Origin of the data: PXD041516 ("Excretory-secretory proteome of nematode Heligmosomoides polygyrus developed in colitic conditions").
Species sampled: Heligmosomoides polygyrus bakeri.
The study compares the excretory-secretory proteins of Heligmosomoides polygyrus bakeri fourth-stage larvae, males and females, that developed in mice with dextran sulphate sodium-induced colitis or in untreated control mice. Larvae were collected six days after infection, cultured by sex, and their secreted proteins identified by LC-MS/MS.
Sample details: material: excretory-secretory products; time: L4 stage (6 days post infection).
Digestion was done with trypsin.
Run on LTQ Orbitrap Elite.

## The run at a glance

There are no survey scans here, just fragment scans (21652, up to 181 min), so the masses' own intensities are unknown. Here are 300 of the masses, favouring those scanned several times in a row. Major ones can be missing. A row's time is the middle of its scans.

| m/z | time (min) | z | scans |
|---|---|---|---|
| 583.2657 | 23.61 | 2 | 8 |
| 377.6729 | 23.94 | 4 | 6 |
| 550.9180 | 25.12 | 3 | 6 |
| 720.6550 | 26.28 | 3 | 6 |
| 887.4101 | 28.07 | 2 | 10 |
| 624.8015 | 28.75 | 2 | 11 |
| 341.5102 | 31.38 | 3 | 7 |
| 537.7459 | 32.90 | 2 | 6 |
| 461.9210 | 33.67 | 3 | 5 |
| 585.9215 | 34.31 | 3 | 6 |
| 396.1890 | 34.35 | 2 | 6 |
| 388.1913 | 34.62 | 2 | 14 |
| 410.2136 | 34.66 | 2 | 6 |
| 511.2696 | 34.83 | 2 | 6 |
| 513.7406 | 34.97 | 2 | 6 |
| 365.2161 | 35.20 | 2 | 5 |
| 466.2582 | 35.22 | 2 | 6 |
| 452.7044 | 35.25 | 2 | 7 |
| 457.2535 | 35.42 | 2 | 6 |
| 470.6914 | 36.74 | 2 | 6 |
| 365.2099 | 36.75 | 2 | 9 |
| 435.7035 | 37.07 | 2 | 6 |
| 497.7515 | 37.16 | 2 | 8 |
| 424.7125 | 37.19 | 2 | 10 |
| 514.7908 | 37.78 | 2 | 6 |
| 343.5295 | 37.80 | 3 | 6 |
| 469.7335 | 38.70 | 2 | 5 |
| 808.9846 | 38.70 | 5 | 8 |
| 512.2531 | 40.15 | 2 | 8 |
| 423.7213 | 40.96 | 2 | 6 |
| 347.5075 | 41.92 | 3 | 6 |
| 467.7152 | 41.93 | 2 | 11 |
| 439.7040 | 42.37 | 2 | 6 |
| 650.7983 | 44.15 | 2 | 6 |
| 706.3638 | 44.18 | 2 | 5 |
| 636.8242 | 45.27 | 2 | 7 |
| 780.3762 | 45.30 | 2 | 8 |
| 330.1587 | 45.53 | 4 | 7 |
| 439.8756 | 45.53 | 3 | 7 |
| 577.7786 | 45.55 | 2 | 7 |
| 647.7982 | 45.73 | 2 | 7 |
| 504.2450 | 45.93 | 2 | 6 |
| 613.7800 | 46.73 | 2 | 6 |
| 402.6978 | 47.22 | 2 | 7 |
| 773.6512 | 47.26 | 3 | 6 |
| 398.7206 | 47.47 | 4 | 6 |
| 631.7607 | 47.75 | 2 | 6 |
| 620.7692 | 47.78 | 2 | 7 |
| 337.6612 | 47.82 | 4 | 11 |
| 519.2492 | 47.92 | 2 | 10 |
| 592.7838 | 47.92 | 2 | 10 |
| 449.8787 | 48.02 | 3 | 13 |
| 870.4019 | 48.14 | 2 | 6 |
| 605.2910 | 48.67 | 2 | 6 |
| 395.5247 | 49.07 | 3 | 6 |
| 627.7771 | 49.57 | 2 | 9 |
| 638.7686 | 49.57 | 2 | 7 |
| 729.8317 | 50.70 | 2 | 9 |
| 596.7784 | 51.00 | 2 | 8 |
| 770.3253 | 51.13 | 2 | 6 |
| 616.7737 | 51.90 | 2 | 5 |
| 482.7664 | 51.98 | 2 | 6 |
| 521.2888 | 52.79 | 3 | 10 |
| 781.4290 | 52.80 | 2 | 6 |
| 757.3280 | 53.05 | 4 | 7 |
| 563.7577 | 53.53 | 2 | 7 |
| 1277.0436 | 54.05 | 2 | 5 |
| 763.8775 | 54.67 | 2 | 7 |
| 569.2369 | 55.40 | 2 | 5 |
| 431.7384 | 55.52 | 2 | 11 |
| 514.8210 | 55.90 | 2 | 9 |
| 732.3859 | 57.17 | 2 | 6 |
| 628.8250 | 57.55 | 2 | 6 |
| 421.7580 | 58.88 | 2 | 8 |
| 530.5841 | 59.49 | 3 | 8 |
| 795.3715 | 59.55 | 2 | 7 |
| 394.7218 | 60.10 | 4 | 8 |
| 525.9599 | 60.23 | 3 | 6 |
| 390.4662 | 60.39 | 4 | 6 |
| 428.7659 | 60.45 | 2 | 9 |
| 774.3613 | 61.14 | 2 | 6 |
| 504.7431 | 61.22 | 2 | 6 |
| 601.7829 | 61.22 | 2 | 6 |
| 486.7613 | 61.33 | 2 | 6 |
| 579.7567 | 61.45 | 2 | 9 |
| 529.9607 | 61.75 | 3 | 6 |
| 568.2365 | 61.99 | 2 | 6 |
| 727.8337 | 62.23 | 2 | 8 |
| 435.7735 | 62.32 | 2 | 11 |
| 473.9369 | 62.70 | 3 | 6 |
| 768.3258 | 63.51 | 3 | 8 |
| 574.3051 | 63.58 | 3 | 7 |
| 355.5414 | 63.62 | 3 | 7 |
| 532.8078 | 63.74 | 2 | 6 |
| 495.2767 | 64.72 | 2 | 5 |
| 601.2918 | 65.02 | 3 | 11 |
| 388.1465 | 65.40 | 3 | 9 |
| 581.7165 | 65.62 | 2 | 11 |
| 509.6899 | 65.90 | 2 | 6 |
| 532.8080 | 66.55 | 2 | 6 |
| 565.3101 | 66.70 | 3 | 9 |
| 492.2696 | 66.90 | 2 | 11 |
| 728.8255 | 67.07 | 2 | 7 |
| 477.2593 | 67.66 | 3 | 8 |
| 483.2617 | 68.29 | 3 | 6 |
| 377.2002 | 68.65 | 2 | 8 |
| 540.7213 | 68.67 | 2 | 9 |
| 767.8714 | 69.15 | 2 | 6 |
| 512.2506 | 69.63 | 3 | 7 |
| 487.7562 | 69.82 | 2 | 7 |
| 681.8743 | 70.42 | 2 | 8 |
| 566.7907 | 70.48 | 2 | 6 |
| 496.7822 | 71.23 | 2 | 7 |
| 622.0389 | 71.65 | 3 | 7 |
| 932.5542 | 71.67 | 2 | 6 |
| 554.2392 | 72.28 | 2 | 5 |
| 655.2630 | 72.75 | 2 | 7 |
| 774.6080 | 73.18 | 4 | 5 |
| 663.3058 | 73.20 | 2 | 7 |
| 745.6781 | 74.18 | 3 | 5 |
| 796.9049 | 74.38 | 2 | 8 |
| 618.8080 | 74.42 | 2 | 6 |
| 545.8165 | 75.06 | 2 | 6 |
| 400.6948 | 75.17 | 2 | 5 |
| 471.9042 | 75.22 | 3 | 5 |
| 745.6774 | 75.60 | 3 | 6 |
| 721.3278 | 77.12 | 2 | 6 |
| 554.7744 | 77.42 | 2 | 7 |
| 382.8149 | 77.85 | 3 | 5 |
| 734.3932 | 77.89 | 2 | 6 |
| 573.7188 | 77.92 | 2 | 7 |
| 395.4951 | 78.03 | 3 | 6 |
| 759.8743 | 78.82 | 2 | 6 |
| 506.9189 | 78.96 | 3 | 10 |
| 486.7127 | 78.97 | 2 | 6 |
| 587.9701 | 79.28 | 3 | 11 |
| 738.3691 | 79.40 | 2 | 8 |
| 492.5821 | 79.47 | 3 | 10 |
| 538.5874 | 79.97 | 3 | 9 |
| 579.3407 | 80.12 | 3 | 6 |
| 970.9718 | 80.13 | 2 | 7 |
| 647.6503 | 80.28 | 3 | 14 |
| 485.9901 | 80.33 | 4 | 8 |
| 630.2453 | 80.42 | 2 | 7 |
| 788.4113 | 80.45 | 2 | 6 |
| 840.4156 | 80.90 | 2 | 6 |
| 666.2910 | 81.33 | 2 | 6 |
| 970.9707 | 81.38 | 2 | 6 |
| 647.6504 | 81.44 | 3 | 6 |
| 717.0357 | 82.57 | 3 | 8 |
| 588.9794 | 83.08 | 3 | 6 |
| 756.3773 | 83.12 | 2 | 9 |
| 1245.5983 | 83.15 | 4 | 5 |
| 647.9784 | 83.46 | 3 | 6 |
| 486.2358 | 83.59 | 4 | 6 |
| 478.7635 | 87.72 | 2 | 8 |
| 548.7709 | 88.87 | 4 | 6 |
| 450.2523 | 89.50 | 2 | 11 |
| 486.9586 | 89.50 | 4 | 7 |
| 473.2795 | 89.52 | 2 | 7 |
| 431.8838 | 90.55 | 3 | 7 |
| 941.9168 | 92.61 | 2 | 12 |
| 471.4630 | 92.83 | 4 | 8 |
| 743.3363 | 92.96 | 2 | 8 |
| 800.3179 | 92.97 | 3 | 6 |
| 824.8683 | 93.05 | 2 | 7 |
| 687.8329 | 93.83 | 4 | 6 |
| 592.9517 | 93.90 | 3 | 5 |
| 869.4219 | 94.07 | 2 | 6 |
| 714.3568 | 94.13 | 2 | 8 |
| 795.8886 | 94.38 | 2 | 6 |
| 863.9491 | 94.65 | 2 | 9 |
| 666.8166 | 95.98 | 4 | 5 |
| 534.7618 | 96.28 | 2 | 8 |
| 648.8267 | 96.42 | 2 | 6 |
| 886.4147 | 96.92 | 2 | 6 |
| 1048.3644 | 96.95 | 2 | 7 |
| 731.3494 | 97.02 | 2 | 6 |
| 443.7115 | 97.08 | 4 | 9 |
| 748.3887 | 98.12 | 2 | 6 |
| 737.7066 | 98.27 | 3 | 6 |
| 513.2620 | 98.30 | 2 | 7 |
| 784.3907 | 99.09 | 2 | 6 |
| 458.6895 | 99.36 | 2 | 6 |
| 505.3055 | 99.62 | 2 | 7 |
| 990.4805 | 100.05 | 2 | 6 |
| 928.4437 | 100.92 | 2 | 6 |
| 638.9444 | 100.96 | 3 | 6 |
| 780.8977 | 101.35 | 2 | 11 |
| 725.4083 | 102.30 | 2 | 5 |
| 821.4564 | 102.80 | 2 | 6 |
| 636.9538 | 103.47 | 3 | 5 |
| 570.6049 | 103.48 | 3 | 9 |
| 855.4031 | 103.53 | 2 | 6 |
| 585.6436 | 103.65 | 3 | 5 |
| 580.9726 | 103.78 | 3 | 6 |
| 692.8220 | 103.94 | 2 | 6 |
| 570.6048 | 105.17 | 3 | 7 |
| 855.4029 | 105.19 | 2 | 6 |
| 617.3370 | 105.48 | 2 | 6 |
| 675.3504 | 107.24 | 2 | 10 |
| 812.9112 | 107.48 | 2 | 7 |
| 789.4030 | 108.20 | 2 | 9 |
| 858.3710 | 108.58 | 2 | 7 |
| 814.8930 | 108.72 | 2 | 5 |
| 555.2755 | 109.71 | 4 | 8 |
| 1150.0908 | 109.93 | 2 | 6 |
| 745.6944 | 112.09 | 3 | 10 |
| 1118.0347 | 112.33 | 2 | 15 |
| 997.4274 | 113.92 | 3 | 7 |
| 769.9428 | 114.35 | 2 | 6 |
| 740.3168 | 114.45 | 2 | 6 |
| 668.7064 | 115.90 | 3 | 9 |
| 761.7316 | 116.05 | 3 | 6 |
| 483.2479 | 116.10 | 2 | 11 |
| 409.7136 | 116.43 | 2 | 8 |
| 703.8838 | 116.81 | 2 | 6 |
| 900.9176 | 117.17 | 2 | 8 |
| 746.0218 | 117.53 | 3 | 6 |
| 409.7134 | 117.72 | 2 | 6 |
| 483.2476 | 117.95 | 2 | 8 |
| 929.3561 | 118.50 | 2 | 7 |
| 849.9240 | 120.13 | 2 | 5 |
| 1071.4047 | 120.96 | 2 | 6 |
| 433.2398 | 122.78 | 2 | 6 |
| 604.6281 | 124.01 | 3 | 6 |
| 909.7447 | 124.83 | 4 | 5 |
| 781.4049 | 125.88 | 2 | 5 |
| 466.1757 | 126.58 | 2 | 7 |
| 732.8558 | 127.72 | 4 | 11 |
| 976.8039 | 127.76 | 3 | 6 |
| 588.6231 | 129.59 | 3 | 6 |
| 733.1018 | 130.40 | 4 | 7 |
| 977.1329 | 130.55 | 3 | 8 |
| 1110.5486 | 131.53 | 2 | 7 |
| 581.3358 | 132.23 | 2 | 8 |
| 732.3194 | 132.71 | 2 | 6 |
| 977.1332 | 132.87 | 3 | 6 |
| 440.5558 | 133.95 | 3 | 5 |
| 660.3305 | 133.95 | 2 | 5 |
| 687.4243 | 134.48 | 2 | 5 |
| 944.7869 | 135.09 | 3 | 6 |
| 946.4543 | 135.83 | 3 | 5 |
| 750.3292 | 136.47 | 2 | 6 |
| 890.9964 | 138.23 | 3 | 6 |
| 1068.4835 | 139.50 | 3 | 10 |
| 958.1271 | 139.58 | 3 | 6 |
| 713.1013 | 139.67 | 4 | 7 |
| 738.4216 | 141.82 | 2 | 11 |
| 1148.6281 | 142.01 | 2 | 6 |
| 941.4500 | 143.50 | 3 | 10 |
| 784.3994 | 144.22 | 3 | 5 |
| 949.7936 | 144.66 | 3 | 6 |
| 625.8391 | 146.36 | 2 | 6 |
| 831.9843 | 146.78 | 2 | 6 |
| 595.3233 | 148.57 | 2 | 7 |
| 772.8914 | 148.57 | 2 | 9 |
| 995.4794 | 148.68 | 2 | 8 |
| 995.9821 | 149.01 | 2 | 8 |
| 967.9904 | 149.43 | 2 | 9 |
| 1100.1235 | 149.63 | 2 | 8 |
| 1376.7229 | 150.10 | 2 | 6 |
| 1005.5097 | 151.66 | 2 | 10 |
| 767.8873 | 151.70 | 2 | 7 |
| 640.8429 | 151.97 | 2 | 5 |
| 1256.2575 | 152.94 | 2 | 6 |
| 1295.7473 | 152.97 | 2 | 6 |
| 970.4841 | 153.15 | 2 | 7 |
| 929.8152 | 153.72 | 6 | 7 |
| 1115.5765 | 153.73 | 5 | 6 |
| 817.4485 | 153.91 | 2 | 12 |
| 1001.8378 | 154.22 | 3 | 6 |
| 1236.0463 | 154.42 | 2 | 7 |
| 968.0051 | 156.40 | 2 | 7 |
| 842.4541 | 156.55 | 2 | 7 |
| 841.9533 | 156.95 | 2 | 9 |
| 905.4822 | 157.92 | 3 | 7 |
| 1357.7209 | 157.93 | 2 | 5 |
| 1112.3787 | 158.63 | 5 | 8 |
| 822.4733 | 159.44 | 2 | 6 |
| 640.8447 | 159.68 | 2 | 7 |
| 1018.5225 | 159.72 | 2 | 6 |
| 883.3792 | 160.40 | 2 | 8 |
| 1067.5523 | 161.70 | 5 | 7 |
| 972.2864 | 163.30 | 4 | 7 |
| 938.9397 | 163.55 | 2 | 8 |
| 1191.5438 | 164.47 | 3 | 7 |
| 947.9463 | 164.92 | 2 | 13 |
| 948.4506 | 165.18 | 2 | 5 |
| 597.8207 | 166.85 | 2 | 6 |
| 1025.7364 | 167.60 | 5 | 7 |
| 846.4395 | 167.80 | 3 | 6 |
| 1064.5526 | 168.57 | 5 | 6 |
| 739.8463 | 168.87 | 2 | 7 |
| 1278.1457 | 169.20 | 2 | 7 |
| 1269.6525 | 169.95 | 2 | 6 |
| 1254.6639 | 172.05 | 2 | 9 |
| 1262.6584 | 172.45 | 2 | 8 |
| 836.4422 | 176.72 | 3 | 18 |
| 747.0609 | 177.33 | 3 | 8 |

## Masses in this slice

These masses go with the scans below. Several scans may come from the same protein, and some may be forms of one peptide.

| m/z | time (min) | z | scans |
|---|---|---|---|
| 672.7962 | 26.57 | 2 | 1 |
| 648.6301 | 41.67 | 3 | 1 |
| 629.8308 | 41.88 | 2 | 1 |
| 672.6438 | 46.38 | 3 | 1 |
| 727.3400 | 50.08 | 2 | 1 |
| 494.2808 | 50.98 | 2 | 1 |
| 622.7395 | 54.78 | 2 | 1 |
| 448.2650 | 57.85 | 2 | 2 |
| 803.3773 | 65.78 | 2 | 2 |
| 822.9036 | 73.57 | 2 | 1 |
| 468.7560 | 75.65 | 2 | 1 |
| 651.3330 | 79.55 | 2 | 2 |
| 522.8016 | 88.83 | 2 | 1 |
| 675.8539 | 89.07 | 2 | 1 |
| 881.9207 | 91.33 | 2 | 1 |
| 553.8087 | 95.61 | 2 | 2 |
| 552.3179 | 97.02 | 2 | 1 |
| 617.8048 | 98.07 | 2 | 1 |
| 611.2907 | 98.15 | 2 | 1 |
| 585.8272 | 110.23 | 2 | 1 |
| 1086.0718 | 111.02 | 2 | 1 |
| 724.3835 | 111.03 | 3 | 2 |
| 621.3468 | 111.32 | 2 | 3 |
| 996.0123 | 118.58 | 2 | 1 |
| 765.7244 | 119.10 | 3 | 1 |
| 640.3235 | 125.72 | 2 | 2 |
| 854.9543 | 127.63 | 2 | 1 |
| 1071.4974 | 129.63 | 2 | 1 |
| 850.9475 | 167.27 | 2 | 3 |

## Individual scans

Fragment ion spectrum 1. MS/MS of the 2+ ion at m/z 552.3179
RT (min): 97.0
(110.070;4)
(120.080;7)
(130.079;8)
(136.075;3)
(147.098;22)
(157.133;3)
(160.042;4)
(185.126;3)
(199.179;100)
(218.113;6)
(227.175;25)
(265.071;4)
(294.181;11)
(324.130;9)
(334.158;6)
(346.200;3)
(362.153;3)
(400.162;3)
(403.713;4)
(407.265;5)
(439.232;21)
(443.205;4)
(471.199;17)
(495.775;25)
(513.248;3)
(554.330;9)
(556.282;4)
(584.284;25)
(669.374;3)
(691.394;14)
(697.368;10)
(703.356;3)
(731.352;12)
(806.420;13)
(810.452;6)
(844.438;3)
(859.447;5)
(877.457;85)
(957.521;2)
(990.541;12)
Proposed sequence: LIADHFLFK [secure]
Source protein: arginine kinase (HPBE_LOCUS14839, A0A183G114)
Explained peaks:
110.07,immonium H
120.08,immonium F
199.18,a2
227.18,b2
294.18,y2
324.13,internal ADH
346.20,y5(2+)
400.16,internal DHF
403.71,y6(2+)
407.27,y3
439.23,y7(2+)
471.20,internal ADHF
495.78,y8(2+)
513.25,internal DHFL
554.33,y4
669.37,a6
691.39,y5
697.37,b6
806.42,y6
810.45,b7
859.45,y7-H2O
877.46,y7
957.52,b8
990.54,y8

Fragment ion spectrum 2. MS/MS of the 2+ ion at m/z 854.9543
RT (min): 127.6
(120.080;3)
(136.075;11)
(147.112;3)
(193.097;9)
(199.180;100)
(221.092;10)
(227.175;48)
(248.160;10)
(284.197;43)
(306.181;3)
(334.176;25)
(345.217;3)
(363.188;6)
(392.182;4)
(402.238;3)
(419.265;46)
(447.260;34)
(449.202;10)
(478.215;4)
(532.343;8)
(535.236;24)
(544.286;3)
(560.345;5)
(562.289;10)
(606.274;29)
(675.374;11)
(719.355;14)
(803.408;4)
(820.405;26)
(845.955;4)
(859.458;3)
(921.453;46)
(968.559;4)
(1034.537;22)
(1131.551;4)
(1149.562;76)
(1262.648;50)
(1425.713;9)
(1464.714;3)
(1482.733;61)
Proposed sequence: LIGYIDLTTLAGDDTK [secure]
Source protein: deoxyribose-phosphate aldolase (HPBE_LOCUS15125, A0A3P7ZN57)
Explained peaks:
136.08,immonium Y
147.11,y1
193.10,internal GY-CO
199.18,a2
221.09,internal GY
227.18,b2
248.16,y2
284.20,b3
334.18,internal IGY
363.19,y3
392.18,internal YID
419.27,a4
447.26,b4
449.20,internal GYID
478.22,y4
535.24,y5
560.35,b5
606.27,y6
675.37,b6
719.36,y7
820.41,y8
845.96,p-H2O(2+)
921.45,y9
1034.54,y10
1131.55,y11-H2O
1149.56,y11
1262.65,y12
1425.71,y13
1464.71,y14-H2O
1482.73,y14

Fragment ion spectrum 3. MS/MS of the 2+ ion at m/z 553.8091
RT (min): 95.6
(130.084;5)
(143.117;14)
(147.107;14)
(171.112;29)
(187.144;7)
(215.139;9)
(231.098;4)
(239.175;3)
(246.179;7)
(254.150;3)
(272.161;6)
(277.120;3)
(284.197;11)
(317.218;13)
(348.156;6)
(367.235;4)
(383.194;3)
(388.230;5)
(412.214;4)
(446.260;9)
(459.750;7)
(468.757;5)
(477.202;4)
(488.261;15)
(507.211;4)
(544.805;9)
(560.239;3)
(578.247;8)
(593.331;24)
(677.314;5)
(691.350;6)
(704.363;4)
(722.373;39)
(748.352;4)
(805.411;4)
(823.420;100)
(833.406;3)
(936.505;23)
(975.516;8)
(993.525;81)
Proposed sequence: LGLTEFEAVK [secure]
Source protein: arginine kinase (HPBE_LOCUS20030, A0A183GCV2)
Explained peaks:
130.08,y1-NH3
143.12,a2
171.11,b2
187.14,internal LT-CO
215.14,internal LT
231.10,internal TE
246.18,y2
254.15,internal GLT-H2O
272.16,internal GLT
277.12,internal EF
284.20,b3
317.22,y3
348.16,internal FEA
367.24,b4-H2O
412.21,y7(2+)
446.26,y4
459.75,y8-H2O(2+)
468.76,y8(2+)
477.20,internal EFEA
488.26,y9-H2O(2+)
507.21,internal TEFE
544.81,p-H2O(2+)
593.33,y5
704.36,y6-H2O
722.37,y6
805.41,y7-H2O
823.42,y7
936.51,y8
975.52,y9-H2O
993.53,y9

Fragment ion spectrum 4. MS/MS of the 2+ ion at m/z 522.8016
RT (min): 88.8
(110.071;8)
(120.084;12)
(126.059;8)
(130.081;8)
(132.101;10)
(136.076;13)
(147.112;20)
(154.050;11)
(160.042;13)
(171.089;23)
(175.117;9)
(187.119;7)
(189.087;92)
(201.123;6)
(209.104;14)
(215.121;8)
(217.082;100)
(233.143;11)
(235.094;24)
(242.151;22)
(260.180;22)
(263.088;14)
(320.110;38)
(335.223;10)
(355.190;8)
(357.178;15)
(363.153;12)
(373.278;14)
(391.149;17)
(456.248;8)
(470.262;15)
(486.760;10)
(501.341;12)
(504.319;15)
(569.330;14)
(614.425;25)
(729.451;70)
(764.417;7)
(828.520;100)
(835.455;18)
Proposed sequence: SEVDLQLIK [secure]
Source protein: Annexin (HPBE_LOCUS26498, A0A183GUX9)
Explained peaks:
147.11,y1
189.09,a2
217.08,b2
242.15,internal LQ
357.18,internal DLQ
373.28,y3
456.25,internal VDLQ
470.26,internal DLQL
501.34,y4
614.43,y5
729.45,y6
828.52,y7

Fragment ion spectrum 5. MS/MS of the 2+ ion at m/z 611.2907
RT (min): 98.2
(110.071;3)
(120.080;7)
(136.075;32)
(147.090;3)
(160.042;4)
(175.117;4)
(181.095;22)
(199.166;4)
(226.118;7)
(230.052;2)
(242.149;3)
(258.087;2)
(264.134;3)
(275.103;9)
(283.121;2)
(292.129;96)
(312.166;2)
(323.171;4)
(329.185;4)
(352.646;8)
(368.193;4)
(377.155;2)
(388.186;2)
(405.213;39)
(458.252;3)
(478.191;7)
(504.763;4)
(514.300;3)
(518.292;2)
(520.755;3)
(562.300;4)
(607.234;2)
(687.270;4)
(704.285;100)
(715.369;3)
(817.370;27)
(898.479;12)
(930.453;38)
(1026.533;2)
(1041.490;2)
Proposed sequence: YQIIPEC[Methylthio]PGR [secure]
Source protein: Transforming growth factor beta mimic 7 (A0A2P1IQ85)
Explained peaks:
136.08,immonium Y
175.12,y1
242.15,internal QI
264.13,a2
275.10,b2-NH3
292.13,b2
312.17,y3-NH3
352.65,y6(2+)
388.19,b3-NH3
405.21,b3
478.19,y4
520.76,y9-H2O(2+)
607.23,y5
704.29,y6
817.37,y7
930.45,y8
1041.49,y9-NH3

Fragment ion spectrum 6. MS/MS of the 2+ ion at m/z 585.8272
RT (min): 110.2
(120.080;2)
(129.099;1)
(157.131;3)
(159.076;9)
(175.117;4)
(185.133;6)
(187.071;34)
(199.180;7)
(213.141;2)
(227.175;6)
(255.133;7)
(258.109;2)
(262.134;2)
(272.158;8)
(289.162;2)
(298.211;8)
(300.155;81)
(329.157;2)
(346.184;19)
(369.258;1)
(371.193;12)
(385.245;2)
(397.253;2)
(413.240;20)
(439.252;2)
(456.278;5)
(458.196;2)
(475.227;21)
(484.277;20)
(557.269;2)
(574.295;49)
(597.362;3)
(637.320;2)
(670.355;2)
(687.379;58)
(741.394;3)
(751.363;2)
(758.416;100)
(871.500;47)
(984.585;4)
Proposed sequence: DALLAIVEGNR [secure]
Source protein: Annexin (HPBE_LOCUS26498, A0A183GUX9)
Explained peaks:
159.08,a2
175.12,y1
187.07,b2
199.18,internal LL-CO
227.18,internal LL
272.16,a3
289.16,y2
298.21,internal ALL
300.16,b3
329.16,y3-NH3
346.18,y3
385.25,a4
413.24,b4
458.20,y4-NH3
475.23,y4
484.28,b5
557.27,y5-NH3
574.30,y5
597.36,b6
670.36,y6-NH3
687.38,y6
741.39,y7-NH3
758.42,y7
871.50,y8
984.59,y9

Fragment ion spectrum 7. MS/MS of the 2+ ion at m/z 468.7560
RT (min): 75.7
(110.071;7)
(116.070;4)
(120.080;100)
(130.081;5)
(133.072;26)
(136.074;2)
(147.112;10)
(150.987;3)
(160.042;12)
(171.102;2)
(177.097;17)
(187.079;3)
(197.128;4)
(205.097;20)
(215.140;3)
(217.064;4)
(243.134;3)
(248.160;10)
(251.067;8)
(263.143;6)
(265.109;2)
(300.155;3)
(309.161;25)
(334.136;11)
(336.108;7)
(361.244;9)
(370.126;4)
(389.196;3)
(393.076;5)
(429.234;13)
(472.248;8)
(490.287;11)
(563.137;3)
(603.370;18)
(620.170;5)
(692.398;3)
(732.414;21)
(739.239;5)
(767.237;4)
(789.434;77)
Proposed sequence: FGEIELTK [secure]
Source protein: HTH La-type RNA-binding domain-containing protein (A0A8L8KKJ9)
Explained peaks:
120.08,immonium F
147.11,y1
197.13,internal LT-H2O
205.10,b2
215.14,internal LT
243.13,internal EI
248.16,y2
300.16,internal GEI
334.14,b3
361.24,y3
490.29,y4
603.37,y5
732.41,y6
789.43,y7

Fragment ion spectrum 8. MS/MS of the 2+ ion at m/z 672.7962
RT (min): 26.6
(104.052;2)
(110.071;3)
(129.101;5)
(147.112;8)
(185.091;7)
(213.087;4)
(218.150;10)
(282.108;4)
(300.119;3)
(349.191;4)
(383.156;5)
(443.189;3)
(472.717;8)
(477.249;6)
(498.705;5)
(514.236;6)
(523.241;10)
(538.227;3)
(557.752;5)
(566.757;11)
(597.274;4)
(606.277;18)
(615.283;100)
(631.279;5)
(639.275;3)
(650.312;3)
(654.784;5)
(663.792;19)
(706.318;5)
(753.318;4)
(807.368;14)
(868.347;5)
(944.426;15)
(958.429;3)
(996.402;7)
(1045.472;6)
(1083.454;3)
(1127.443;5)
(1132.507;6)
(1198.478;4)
Proposed sequence: DPSTHTNDQMAK [secure]
Source protein: Annexin (HPBE_LOCUS26498, A0A183GUX9)
Explained peaks:
104.05,immonium M
110.07,immonium H
129.10,y1-H2O
147.11,y1
185.09,a2
213.09,b2
218.15,y2
282.11,b3-H2O
300.12,b3
349.19,y3
383.16,b4-H2O
472.72,y8(2+)
477.25,y4
498.71,b9(2+)
514.24,y9-H2O(2+)
523.24,y9(2+)
538.23,b5
557.75,y10-H2O(2+)
566.76,y10(2+)
606.28,y11-H2O(2+)
615.28,y11(2+)
639.28,b6
663.79,p-H2O(2+)
706.32,y6
753.32,b7
807.37,y7
868.35,b8
944.43,y8
996.40,b9
1045.47,y9
1127.44,b10
1132.51,y10
1198.48,b11

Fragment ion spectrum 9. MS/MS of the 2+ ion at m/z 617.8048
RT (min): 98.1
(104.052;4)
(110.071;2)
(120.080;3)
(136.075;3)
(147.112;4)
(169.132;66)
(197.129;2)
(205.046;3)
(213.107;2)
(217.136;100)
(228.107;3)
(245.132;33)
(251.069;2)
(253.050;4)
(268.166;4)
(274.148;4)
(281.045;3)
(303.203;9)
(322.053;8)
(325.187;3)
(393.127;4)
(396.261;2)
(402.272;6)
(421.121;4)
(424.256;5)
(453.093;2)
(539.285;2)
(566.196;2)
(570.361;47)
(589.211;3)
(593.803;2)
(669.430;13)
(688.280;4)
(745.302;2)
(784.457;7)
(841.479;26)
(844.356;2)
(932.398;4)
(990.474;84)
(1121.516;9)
Proposed sequence: LMC[Methylthio]GDVPAVGVK [secure]
Source protein: Transthyretin-like family protein (HPBE_LOCUS4295, A0A183FDH4)
Explained peaks:
104.05,immonium M
147.11,y1
169.13,internal VP-CO
197.13,internal VP
217.14,a2
245.13,b2
253.05,internal MC[Methylthio]-CO
268.17,internal VPA
281.05,internal MC[Methylthio]
303.20,y3
322.05,internal C[Methylthio]GD
325.19,internal PAVG
402.27,y4
421.12,internal C[Methylthio]GDV
424.26,internal PAVGV
453.09,internal MC[Methylthio]GD
570.36,y6
669.43,y7
784.46,y8
841.48,y9
932.40,b9
990.47,y10
1121.52,y11

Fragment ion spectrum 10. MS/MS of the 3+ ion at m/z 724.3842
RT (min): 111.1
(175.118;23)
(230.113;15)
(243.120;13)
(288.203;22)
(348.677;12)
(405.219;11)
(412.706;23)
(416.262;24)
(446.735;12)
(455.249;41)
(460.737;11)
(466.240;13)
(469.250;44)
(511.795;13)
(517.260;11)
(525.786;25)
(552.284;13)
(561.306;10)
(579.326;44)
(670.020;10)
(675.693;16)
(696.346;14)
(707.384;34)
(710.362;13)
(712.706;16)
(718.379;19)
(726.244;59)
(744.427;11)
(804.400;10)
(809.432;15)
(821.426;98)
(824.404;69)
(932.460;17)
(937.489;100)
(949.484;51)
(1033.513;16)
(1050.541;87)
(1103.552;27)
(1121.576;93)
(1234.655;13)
Proposed sequence: GAPSHFLNILATQNQYQLR [secure]
Source protein: Annexin (HPBE_LOCUS26498, A0A183GUX9)
Explained peaks:
175.12,y1
230.11,internal TQ
288.20,y2
412.71,b8(2+)
416.26,y3
460.74,b9-NH3(2+)
469.25,b9(2+)
517.26,y8-NH3(2+)
525.79,b10(2+)
552.28,y9-H2O(2+)
561.31,b11(2+)
579.33,y4
696.35,internal PSHFLN
707.38,y5
710.36,b7
718.38,p-H2O(3+)
804.40,y6-NH3
821.43,y6
824.40,b8
932.46,y7-NH3
937.49,b9
949.48,y7
1033.51,y8-NH3
1050.54,y8
1103.55,y9-H2O
1121.58,y9
1234.66,y10

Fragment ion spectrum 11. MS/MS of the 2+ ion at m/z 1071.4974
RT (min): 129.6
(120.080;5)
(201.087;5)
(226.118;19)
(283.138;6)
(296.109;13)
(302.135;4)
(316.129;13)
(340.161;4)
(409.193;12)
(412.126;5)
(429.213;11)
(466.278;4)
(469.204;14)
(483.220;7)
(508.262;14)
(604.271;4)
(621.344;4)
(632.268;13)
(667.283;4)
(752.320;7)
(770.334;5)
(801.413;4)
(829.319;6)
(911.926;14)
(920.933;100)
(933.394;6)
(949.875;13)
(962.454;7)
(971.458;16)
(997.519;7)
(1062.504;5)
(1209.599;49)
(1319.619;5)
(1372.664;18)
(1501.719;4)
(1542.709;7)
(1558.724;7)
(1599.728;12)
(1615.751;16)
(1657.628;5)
Proposed sequence: EATPQGGEYPDGTFAIVIC[Methylthio]K [secure]
Source protein: a variant or close relative of Transforming growth factor beta mimic 7 (A0A2P1IQ85)
Explained peaks:
120.08,immonium F
201.09,b2
226.12,internal PQ
283.14,internal PQG
296.11,y2
302.14,b3
340.16,internal PQGG
409.19,y3
469.20,internal PQGGE
508.26,y4
621.34,y5
632.27,internal PQGGEY
752.32,b8-H2O
770.33,b8
911.93,y17-H2O(2+)
920.93,y17(2+)
933.39,b9
962.45,y18-H2O(2+)
971.46,y18(2+)
997.52,y9
1209.60,y11
1372.66,y12
1501.72,y13
1558.72,y14
1615.75,y15

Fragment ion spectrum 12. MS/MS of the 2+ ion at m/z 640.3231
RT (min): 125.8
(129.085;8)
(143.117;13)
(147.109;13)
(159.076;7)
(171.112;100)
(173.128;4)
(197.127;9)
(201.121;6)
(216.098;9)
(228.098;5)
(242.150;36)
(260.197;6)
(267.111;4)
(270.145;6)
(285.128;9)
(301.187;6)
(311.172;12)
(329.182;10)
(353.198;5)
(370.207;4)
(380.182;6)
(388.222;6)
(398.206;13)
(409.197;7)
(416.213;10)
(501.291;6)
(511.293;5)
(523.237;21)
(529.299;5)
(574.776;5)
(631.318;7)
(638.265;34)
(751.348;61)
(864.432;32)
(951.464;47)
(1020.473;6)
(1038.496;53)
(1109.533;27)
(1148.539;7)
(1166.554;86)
Proposed sequence: IGASSLLDNC[Methylthio]LK [secure]
Source protein: deoxyribose-phosphate aldolase (HPBE_LOCUS15125, A0A3P7ZN57)
Explained peaks:
143.12,a2
159.08,internal AS
171.11,b2
216.10,internal GAS
242.15,b3
260.20,y2
301.19,a4
311.17,b4-H2O
329.18,b4
388.22,a5
398.21,b5-H2O
409.20,y3
416.21,b5
511.29,b6-H2O
523.24,y4
529.30,b6
574.78,y11-H2O(2+)
631.32,p-H2O(2+)
638.27,y5
751.35,y6
864.43,y7
951.46,y8
1038.50,y9
1109.53,y10
1148.54,y11-H2O
1166.55,y11

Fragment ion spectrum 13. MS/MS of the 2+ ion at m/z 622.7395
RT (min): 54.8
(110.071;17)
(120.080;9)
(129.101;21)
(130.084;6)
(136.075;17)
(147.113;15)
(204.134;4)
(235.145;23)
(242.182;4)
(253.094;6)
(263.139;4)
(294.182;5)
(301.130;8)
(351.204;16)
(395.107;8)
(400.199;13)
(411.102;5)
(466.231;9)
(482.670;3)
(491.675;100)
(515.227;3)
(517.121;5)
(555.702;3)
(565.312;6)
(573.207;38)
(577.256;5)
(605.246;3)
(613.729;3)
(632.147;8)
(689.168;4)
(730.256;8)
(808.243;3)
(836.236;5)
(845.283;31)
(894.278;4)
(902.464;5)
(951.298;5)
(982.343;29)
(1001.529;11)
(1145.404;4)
Proposed sequence: VYHDC[Methylthio]DDGFK [secure]
Source protein: Transthyretin-like family protein (HPBE_LOCUS4295, A0A183FDH4)
Explained peaks:
110.07,immonium H
120.08,immonium F
129.10,y1-H2O
130.08,y1-NH3
136.08,immonium Y
147.11,y1
235.15,a2
253.09,internal HD
263.14,b2
294.18,y2
301.13,internal YH
351.20,y3
400.20,b3
466.23,y4
482.67,y8-H2O(2+)
491.68,y8(2+)
515.23,b4
517.12,internal HDC[Methylthio]D
573.21,y9(2+)
613.73,p-H2O(2+)
730.26,y6
845.28,y7
894.28,b7
951.30,b8
982.34,y8
1145.40,y9

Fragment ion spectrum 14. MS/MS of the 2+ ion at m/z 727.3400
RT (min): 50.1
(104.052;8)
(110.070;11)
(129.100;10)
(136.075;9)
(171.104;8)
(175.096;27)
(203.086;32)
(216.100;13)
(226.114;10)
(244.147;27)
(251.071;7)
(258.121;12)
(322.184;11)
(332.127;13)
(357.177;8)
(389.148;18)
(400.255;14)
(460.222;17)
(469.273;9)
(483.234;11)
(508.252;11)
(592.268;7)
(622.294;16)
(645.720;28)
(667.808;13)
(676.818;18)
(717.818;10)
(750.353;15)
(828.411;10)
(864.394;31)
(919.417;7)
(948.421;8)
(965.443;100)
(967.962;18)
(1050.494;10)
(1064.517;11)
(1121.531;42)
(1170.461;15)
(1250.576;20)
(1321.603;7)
Proposed sequence: MAEGVTNQNGEFR with an M+1 precursor [probable]
Source protein: Transthyretin-like family protein (HPBE_LOCUS11644, A0A183FU24)
Explained peaks:
104.05,immonium M
203.09,b2
216.10,internal TN
322.18,y2
332.13,b3
357.18,internal AEGV
389.15,b4
508.25,y4
622.29,y5
717.82,p-H2O(2+)
750.35,y6
864.39,y7
948.42,y8-NH3
965.44,y8
1064.52,y9
1121.53,y10
1250.58,y11
1321.60,y12

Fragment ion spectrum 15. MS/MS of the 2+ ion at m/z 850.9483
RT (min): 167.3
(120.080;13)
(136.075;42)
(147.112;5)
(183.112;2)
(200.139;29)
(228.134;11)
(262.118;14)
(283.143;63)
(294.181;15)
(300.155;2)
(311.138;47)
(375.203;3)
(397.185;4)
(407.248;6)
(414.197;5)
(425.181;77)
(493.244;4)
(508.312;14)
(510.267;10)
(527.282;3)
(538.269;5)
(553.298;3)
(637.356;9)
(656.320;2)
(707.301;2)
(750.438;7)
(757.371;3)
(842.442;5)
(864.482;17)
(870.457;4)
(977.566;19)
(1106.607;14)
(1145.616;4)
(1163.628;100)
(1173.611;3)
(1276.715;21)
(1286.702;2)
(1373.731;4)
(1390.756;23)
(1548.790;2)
Proposed sequence: YFNIGELNLETIFK [secure]
Source protein: Transthyretin-like family protein (HPBE_LOCUS4295, A0A183FDH4)
Explained peaks:
120.08,immonium F
136.08,immonium Y
147.11,y1
200.14,internal NI-CO
228.13,internal NI
262.12,internal FN
283.14,a2
294.18,y2
300.16,internal IGE
311.14,b2
375.20,internal FNI
397.19,a3
414.20,internal NIGE
425.18,b3
508.31,y4
510.27,a4
538.27,b4
637.36,y5
707.30,b6-NH3
750.44,y6
864.48,y7
977.57,y8
1106.61,y9
1145.62,y10-H2O
1163.63,y10
1276.72,y11
1373.73,y12-NH3
1390.76,y12

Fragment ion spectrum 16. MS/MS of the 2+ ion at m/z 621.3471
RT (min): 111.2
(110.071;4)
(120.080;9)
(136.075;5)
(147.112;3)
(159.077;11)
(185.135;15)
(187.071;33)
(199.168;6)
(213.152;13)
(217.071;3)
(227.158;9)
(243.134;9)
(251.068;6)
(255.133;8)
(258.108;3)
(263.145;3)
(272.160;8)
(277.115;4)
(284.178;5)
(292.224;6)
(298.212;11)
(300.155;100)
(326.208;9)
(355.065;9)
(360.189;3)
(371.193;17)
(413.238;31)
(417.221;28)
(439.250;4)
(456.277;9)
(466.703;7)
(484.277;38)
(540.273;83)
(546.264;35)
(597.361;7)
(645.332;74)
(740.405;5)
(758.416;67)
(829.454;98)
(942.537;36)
Relative to scan 6, this peptide measures about 71.04 Da heavier. Shared peaks include that scan's b2, b3, b4, b5 and b6. Shifted by that mass: scan 6's y3 to 417.22 (y4 here), y4 to 546.26 (y5 here), y5 to 645.33 (y6 here), y6 to 758.42 (y7 here), y7 to 829.45 (y8 here).
Proposed sequence: DALLAIVEGNRA [secure]
Source protein: Annexin (HPBE_LOCUS26498, A0A183GUX9)
Explained peaks:
159.08,a2
187.07,b2
272.16,a3
298.21,internal ALL
300.16,b3
413.24,b4
417.22,y4
484.28,b5
546.26,y5
597.36,b6
645.33,y6
740.41,y7-H2O
758.42,y7
829.45,y8
942.54,y9

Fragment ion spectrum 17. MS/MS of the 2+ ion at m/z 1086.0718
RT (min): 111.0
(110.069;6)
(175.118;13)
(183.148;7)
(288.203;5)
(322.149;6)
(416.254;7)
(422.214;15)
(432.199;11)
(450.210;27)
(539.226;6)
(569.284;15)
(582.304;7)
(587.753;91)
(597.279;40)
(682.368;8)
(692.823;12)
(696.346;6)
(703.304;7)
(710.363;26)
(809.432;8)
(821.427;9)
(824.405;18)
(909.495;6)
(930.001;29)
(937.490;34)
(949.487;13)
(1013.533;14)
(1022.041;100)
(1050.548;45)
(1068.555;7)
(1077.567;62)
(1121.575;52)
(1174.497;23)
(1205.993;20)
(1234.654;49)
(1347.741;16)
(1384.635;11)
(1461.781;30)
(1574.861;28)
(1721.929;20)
Same neutral mass as scan 10, in a different charge state and at about the same time. The peaks in common include scan 10's b8, b9, y1, y2, y6, y7, y9 and y10.
Proposed sequence: GAPSHFLNILATQNQYQLR [secure]
Source protein: Annexin (HPBE_LOCUS26498, A0A183GUX9)
Explained peaks:
110.07,immonium H
175.12,y1
288.20,y2
322.15,internal PSH
422.21,a5
432.20,b5-H2O
450.21,b5
569.28,a6
582.30,internal PSHFL
597.28,b6
682.37,a7
696.35,internal PSHFLN
710.36,b7
821.43,y6
824.41,b8
909.50,a9
930.00,y15(2+)
937.49,b9
949.49,y7
1013.53,y17-NH3(2+)
1022.04,y17(2+)
1077.57,p-NH3(2+)
1121.58,y9
1234.65,y10
1347.74,y11
1461.78,y12
1574.86,y13
1721.93,y14

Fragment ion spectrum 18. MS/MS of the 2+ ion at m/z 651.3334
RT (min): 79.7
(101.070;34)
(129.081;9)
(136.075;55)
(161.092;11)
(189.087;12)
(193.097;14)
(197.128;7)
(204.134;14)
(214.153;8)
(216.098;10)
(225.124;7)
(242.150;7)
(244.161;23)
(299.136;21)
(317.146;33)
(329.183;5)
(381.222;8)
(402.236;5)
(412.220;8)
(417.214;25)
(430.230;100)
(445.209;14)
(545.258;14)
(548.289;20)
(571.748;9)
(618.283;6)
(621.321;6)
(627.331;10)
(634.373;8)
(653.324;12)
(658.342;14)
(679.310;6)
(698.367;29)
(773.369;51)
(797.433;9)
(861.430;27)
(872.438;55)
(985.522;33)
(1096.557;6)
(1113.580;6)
Proposed sequence: TSQLVDLDPEGK [secure]
Source protein: arginine kinase (HPBE_LOCUS20030, A0A183GCV2)
Explained peaks:
101.07,immonium Q
161.09,a2
189.09,b2
204.13,y2
216.10,internal SQ
242.15,internal QL
299.14,b3-H2O
317.15,b3
329.18,internal SQL
402.24,a4
412.22,b4-H2O
430.23,b4
545.26,y5
548.29,y10-H2O(2+)
658.34,y6
773.37,y7
872.44,b8
985.52,y9
1096.56,y10-NH3
1113.58,y10

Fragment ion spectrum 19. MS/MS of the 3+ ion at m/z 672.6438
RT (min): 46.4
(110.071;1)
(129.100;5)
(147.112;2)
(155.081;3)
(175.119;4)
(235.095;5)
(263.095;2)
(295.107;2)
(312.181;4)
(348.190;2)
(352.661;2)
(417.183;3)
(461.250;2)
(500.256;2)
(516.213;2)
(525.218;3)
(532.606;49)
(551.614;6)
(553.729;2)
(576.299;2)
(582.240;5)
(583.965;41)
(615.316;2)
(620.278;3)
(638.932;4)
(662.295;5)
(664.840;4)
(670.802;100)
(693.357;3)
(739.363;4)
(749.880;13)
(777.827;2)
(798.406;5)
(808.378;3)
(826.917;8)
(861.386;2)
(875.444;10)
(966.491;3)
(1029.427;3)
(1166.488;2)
Proposed sequence: GVHGEHSESEGGIYDISNK with an M+1 precursor [probable]
Source protein: arginine kinase (HPBE_LOCUS14839, A0A183G114)
Explained peaks:
110.07,immonium H
129.10,a2
147.11,y1
348.19,y3
352.66,b7(2+)
417.18,b8(2+)
516.21,b10-H2O(2+)
525.22,b10(2+)
553.73,b11(2+)
576.30,y5
582.24,b12(2+)
620.28,y17(3+)
739.36,y6
777.83,b15(2+)
861.39,y16(2+)
966.49,y9

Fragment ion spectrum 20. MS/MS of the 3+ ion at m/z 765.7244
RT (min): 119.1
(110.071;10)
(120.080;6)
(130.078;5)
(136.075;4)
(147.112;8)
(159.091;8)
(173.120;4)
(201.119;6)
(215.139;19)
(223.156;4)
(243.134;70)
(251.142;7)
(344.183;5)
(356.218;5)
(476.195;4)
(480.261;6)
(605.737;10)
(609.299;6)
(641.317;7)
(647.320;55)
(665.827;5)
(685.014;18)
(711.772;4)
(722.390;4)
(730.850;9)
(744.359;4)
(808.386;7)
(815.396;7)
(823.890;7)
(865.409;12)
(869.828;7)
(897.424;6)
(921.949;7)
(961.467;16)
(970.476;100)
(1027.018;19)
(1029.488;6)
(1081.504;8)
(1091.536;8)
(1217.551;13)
Proposed sequence: IEIPLNHTFNEHQIEWFK [secure]
Source protein: Aconitate hydratase (HPBE_LOCUS25747, A0A183GSS8)
Explained peaks:
110.07,immonium H
120.08,immonium F
147.11,y1
159.09,immonium W
215.14,a2
243.13,b2
356.22,b3
480.26,y3
609.30,y4
647.32,y15(3+)
685.01,y16(3+)
722.39,y5
730.85,y11-H2O(2+)
808.39,y12(2+)
865.41,y13(2+)
921.95,y14(2+)
961.47,y15-H2O(2+)
970.48,y15(2+)
1027.02,y16(2+)
1091.54,y17(2+)

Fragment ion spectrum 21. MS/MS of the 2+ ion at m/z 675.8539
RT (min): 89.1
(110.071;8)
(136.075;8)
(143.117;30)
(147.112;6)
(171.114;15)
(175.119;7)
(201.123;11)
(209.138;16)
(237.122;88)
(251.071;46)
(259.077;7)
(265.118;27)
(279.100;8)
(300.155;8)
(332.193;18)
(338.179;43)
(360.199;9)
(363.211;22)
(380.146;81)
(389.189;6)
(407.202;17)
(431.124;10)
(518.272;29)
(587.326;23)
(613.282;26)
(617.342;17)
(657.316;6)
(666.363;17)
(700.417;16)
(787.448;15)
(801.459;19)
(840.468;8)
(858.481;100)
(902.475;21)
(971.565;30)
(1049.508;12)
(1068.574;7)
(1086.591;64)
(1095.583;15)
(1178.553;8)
Proposed sequence: TYDIGTINLANR [secure]
Source protein: Transthyretin-like family protein (HPBE_LOCUS11644, A0A183FU24)
Explained peaks:
136.08,immonium Y
143.12,internal IG-CO
171.11,internal IG
175.12,y1
237.12,a2
265.12,b2
279.10,internal YD
360.20,y3
380.15,b3
587.33,y5
700.42,y6
801.46,y7
840.47,y8-H2O
858.48,y8
971.57,y9
1068.57,y10-H2O
1086.59,y10

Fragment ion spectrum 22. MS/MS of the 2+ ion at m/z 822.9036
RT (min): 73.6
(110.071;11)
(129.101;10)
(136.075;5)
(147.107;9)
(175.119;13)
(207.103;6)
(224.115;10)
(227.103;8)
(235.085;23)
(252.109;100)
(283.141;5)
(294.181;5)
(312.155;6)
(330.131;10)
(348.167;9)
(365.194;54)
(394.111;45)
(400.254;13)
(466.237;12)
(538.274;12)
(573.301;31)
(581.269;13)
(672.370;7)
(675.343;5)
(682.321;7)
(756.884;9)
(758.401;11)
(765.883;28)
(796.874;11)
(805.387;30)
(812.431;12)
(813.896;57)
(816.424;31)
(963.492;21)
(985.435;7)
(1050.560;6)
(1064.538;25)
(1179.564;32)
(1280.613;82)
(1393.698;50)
Proposed sequence: NHLTDTFGSVPETAR [secure]
Source protein: Aconitate hydratase (HPBE_LOCUS25747, A0A183GSS8)
Explained peaks:
110.07,immonium H
175.12,y1
224.12,a2
227.10,internal PE
235.09,b2-NH3
252.11,b2
348.17,b3-NH3
365.19,b3
466.24,b4
573.30,y5
581.27,b5
672.37,y6
682.32,b6
756.88,y14-H2O(2+)
765.88,y14(2+)
813.90,p-H2O(2+)
816.42,y8
963.49,y9
1064.54,y10
1179.56,y11
1280.61,y12
1393.70,y13

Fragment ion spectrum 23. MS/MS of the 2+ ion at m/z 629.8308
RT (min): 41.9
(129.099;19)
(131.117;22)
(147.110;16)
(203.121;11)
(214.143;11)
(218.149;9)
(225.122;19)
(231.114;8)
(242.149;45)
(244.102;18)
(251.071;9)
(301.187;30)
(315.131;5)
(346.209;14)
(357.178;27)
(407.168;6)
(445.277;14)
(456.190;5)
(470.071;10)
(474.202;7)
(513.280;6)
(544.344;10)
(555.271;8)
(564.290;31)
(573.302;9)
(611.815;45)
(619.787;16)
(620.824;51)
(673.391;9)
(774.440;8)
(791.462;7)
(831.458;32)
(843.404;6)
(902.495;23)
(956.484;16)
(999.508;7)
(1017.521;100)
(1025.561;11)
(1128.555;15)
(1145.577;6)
Proposed sequence: IQDAGTEVVQAK [probable]
Source protein: Malate dehydrogenase (A0A8L8KLF2)
Explained peaks:
218.15,y2
225.12,b2-NH3
242.15,b2
315.13,internal QDA
346.21,y3
357.18,b3
445.28,y4
544.34,y5
564.29,y11-H2O(2+)
573.30,y11(2+)
620.82,p-H2O(2+)
673.39,y6
774.44,y7
831.46,y8
902.50,y9
999.51,y10-H2O
1017.52,y10
1128.56,y11-NH3
1145.58,y11

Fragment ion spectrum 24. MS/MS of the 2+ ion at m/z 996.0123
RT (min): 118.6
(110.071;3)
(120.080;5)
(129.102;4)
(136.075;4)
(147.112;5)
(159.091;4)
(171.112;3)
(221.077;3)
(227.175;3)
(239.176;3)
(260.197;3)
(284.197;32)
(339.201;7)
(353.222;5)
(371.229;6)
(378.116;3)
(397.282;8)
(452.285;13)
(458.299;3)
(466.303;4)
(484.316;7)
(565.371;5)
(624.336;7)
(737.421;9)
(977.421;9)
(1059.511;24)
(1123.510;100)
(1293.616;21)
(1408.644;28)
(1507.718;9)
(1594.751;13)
Proposed sequence: GLILSVDGLPENSSM[Oxidation]MAIK [uncertain]; GLILSVDGLPENSSMM[Oxidation]AIK [uncertain]
Positional isomers that this scan does not fully resolve.
Source protein: HTH La-type RNA-binding domain-containing protein (A0A8L8KKJ9)
Explained peaks, assuming the first:
129.10,y1-H2O
147.11,y1
171.11,b2
227.18,internal LI
260.20,y2
284.20,b3
397.28,b4
466.30,b5-H2O
484.32,b5
565.37,b6-H2O
737.42,b8-H2O
1059.51,y10-CH4SO
1123.51,y10
1293.62,y12
1408.64,y13
1507.72,y14
1594.75,y15

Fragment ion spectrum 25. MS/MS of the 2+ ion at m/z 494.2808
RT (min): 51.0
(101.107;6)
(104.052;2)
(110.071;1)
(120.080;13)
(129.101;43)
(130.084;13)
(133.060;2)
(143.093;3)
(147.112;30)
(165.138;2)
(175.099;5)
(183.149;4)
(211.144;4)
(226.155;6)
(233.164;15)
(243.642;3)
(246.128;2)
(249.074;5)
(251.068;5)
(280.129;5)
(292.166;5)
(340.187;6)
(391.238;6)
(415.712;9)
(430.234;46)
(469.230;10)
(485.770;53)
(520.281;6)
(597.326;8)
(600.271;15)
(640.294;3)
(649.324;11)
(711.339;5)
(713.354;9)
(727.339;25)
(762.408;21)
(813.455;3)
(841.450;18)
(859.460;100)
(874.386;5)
Proposed sequence: KPLEEMIK [secure]
Source protein: Annexin (HPBE_LOCUS26498, A0A183GUX9)
Explained peaks:
101.11,a1
104.05,immonium M
129.10,y1-H2O
130.08,y1-NH3
147.11,y1
183.15,internal PL-CO
211.14,internal PL
226.16,b2
340.19,internal PLE
391.24,y3
430.23,y7(2+)
469.23,internal PLEE
485.77,p-NH3(2+)
520.28,y4
597.33,b5
600.27,internal PLEEM
649.32,y5
711.34,b6-NH3
713.35,internal PLEEMI
762.41,y6
813.46,a7
841.45,b7
859.46,y7

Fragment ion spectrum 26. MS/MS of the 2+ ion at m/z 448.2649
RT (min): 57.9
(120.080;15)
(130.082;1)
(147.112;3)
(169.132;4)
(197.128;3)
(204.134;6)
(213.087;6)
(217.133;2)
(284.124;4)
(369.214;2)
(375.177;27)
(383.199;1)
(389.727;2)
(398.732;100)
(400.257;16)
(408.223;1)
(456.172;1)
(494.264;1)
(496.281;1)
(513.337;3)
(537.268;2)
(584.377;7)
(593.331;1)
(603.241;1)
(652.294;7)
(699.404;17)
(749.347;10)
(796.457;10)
Proposed sequence: VPDALPVGK [secure]
Source protein: Homogentisate 1,2-dioxygenase (HPBE_LOCUS912, A0A183F419)
Explained peaks:
147.11,y1
169.13,a2
197.13,b2
204.13,y2
213.09,internal PD
284.12,internal PDA
389.73,y8-H2O(2+)
398.73,y8(2+)
400.26,y4
494.26,internal PDALP
496.28,b5
513.34,y5
584.38,y6
593.33,b6
699.40,y7
796.46,y8

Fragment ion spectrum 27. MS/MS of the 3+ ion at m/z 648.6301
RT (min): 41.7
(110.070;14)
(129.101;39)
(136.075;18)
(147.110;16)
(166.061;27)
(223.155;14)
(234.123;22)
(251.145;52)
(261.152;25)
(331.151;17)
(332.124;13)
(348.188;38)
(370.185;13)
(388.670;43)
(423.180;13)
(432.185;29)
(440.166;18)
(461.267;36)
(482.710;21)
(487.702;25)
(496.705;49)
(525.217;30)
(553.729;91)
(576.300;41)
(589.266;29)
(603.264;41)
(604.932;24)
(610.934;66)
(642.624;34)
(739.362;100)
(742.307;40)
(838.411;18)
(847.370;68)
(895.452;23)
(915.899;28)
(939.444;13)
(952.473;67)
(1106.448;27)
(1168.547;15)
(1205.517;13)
Proposed sequence: IHGEHSDSEGGVYDISNK [secure]
Source protein: arginine kinase (HPBE_LOCUS20030, A0A183GCV2)
Explained peaks:
110.07,immonium H
129.10,y1-H2O
136.08,immonium Y
147.11,y1
223.16,a2
261.15,y2
348.19,y3
370.19,y6(2+)
388.67,b7(2+)
423.18,b8-H2O(2+)
432.19,b8(2+)
461.27,y4
487.70,b9-H2O(2+)
496.71,b9(2+)
525.22,b10(2+)
553.73,b11(2+)
576.30,y5
603.26,b12(2+)
610.93,y17(3+)
642.62,p-H2O(3+)
739.36,y6
742.31,b14(2+)
847.37,y16(2+)
895.45,y8
915.90,y17(2+)
952.47,y9
1106.45,b11
1168.55,y11
1205.52,b12

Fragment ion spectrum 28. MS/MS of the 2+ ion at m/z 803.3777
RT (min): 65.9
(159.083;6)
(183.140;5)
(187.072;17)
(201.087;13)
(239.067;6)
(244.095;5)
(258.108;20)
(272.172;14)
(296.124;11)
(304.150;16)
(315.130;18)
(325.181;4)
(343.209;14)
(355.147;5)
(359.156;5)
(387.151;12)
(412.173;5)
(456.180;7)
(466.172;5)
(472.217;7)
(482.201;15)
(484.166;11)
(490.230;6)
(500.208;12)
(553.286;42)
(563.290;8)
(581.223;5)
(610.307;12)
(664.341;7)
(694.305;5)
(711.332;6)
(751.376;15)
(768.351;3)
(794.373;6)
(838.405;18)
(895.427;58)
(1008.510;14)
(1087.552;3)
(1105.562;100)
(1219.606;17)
Proposed sequence: GEAENPLGSSTGYAPR [secure]
Source protein: SCP domain-containing protein (HPBE_LOCUS23390, A0A183GL21)
Explained peaks:
187.07,b2
201.09,internal EA
258.11,b3
272.17,y2
315.13,internal AEN
343.21,y3
359.16,a4
387.15,b4
484.17,b5-NH3
553.29,y11(2+)
563.29,y5
581.22,b6-NH3
610.31,y12(2+)
664.34,y6
694.31,b7-NH3
711.33,b7
751.38,y7
768.35,b8
794.37,p-H2O(2+)
838.41,y8
895.43,y9
1008.51,y10
1087.55,y11-H2O
1105.56,y11
1219.61,y12

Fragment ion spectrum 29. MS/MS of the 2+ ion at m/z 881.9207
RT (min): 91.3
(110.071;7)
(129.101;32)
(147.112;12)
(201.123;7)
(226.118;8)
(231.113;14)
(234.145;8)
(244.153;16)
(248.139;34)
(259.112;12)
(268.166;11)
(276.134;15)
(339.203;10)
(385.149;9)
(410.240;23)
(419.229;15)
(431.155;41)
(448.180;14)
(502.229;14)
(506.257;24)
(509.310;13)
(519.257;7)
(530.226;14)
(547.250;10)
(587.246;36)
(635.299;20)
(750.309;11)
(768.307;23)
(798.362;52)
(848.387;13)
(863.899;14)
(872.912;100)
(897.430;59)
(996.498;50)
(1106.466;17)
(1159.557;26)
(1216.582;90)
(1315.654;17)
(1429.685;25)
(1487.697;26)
Proposed sequence: QFGDVGYVVYESGQSK [secure]
Source protein: HTH La-type RNA-binding domain-containing protein (A0A8L8KKJ9)
Explained peaks:
129.10,y1-H2O
147.11,y1
234.15,y2
248.14,a2
276.13,b2
419.23,y4
431.16,b4-NH3
448.18,b4
506.26,y5
519.26,a5
530.23,b5-NH3
547.25,b5
587.25,b6-NH3
635.30,y6
750.31,b7-NH3
798.36,y7
848.39,b8-H2O
872.91,p-H2O(2+)
897.43,y8
996.50,y9
1159.56,y10
1216.58,y11
1315.65,y12
1487.70,y14

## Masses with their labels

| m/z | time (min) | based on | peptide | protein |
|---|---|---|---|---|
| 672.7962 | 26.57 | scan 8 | DPSTHTNDQMAK | Annexin (A0A183GUX9) |
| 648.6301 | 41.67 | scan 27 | IHGEHSDSEGGVYDISNK | arginine kinase (A0A183GCV2) |
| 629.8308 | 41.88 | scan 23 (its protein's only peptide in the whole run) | IQDAGTEVVQAK | Malate dehydrogenase (A0A8L8KLF2) (rests on one peptide) |
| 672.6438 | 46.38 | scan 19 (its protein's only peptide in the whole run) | GVHGEHSESEGGIYDISNK with an M+1 precursor | arginine kinase (A0A183G114) (rests on one peptide) |
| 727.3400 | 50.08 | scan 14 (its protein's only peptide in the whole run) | MAEGVTNQNGEFR with an M+1 precursor | Transthyretin-like family protein (A0A183FU24) (rests on one peptide) |
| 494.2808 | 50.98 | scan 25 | KPLEEMIK | Annexin (A0A183GUX9) |
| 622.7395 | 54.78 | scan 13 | VYHDC[Methylthio]DDGFK | Transthyretin-like family protein (A0A183FDH4) |
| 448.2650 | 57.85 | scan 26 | VPDALPVGK | Homogentisate 1,2-dioxygenase (A0A183F419) |
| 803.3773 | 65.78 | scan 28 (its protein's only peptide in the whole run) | GEAENPLGSSTGYAPR | SCP domain-containing protein (A0A183GL21) (rests on one peptide) |
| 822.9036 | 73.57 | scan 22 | NHLTDTFGSVPETAR | Aconitate hydratase (A0A183GSS8) |
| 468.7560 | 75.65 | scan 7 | FGEIELTK | HTH La-type RNA-binding domain-containing protein (A0A8L8KKJ9) |
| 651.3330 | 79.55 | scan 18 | TSQLVDLDPEGK | arginine kinase (A0A183GCV2) |
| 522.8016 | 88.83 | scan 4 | SEVDLQLIK | Annexin (A0A183GUX9) |
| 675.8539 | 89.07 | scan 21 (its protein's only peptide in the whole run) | TYDIGTINLANR | Transthyretin-like family protein (A0A183FU24) (rests on one peptide) |
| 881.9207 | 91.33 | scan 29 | QFGDVGYVVYESGQSK | HTH La-type RNA-binding domain-containing protein (A0A8L8KKJ9) |
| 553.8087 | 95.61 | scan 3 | LGLTEFEAVK | arginine kinase (A0A183GCV2) |
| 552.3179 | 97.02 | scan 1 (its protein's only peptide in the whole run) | LIADHFLFK | arginine kinase (A0A183G114) (rests on one peptide) |
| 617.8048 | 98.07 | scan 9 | LMC[Methylthio]GDVPAVGVK | Transthyretin-like family protein (A0A183FDH4) |
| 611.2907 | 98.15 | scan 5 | YQIIPEC[Methylthio]PGR | Transforming growth factor beta mimic 7 (A0A2P1IQ85) |
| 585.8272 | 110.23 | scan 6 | DALLAIVEGNR | Annexin (A0A183GUX9) |
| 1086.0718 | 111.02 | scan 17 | GAPSHFLNILATQNQYQLR | Annexin (A0A183GUX9) |
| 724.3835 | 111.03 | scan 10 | GAPSHFLNILATQNQYQLR | Annexin (A0A183GUX9) |
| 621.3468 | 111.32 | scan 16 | DALLAIVEGNRA | Annexin (A0A183GUX9) |
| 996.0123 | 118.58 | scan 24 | GLILSVDGLPENSSM[Oxidation]MAIK (site uncertain) | HTH La-type RNA-binding domain-containing protein (A0A8L8KKJ9) |
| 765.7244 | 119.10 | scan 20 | IEIPLNHTFNEHQIEWFK | Aconitate hydratase (A0A183GSS8) |
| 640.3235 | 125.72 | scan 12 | IGASSLLDNC[Methylthio]LK | deoxyribose-phosphate aldolase (A0A3P7ZN57) |
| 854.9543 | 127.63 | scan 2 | LIGYIDLTTLAGDDTK | deoxyribose-phosphate aldolase (A0A3P7ZN57) |
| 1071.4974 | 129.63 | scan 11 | EATPQGGEYPDGTFAIVIC[Methylthio]K | a variant or close relative of Transforming growth factor beta mimic 7 (A0A2P1IQ85) |
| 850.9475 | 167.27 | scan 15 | YFNIGELNLETIFK | Transthyretin-like family protein (A0A183FDH4) |

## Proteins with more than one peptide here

- Scans 1 and 19: 2 peptides of arginine kinase (HPBE_LOCUS14839, A0A183G114). These scans cover residues 136-144 and 265-283 of its 311 residues.
- Scans 2 and 12: 2 peptides of deoxyribose-phosphate aldolase (HPBE_LOCUS15125, A0A3P7ZN57). These scans cover residues 46-61 and 275-286 of its 288 residues.
- Scans 3, 18 and 27: 3 peptides of arginine kinase (HPBE_LOCUS20030, A0A183GCV2). These scans cover residues 138-149, 343-360 and 363-372 of its 388 residues.
- Scans 4, 6, 8, 10, 16, 17 and 25: 6 peptides of Annexin (HPBE_LOCUS26498, A0A183GUX9). These scans cover residues 25-36, 54-72, 142-150, 159-166 and 175-186 of its 186 residues.
- Scans 5 and 11: 2 peptides of Transforming growth factor beta mimic 7 (A0A2P1IQ85) or of its close relatives.
- Scans 7, 24 and 29: 3 peptides of HTH La-type RNA-binding domain-containing protein (A0A8L8KKJ9). These scans cover residues 131-138, 184-202 and 207-222 of its 299 residues.
- Scans 9, 13 and 15: 3 peptides of Transthyretin-like family protein (HPBE_LOCUS4295, A0A183FDH4). These scans cover residues 27-38, 83-92 and 126-139 of its 146 residues.
- Scans 14 and 21: 2 peptides of Transthyretin-like family protein (HPBE_LOCUS11644, A0A183FU24). These scans cover residues 70-82 and 123-134 of its 144 residues.
- Scans 20 and 22: 2 peptides of Aconitate hydratase (HPBE_LOCUS25747, A0A183GSS8). These scans cover residues 240-254 and 356-373 of its 388 residues.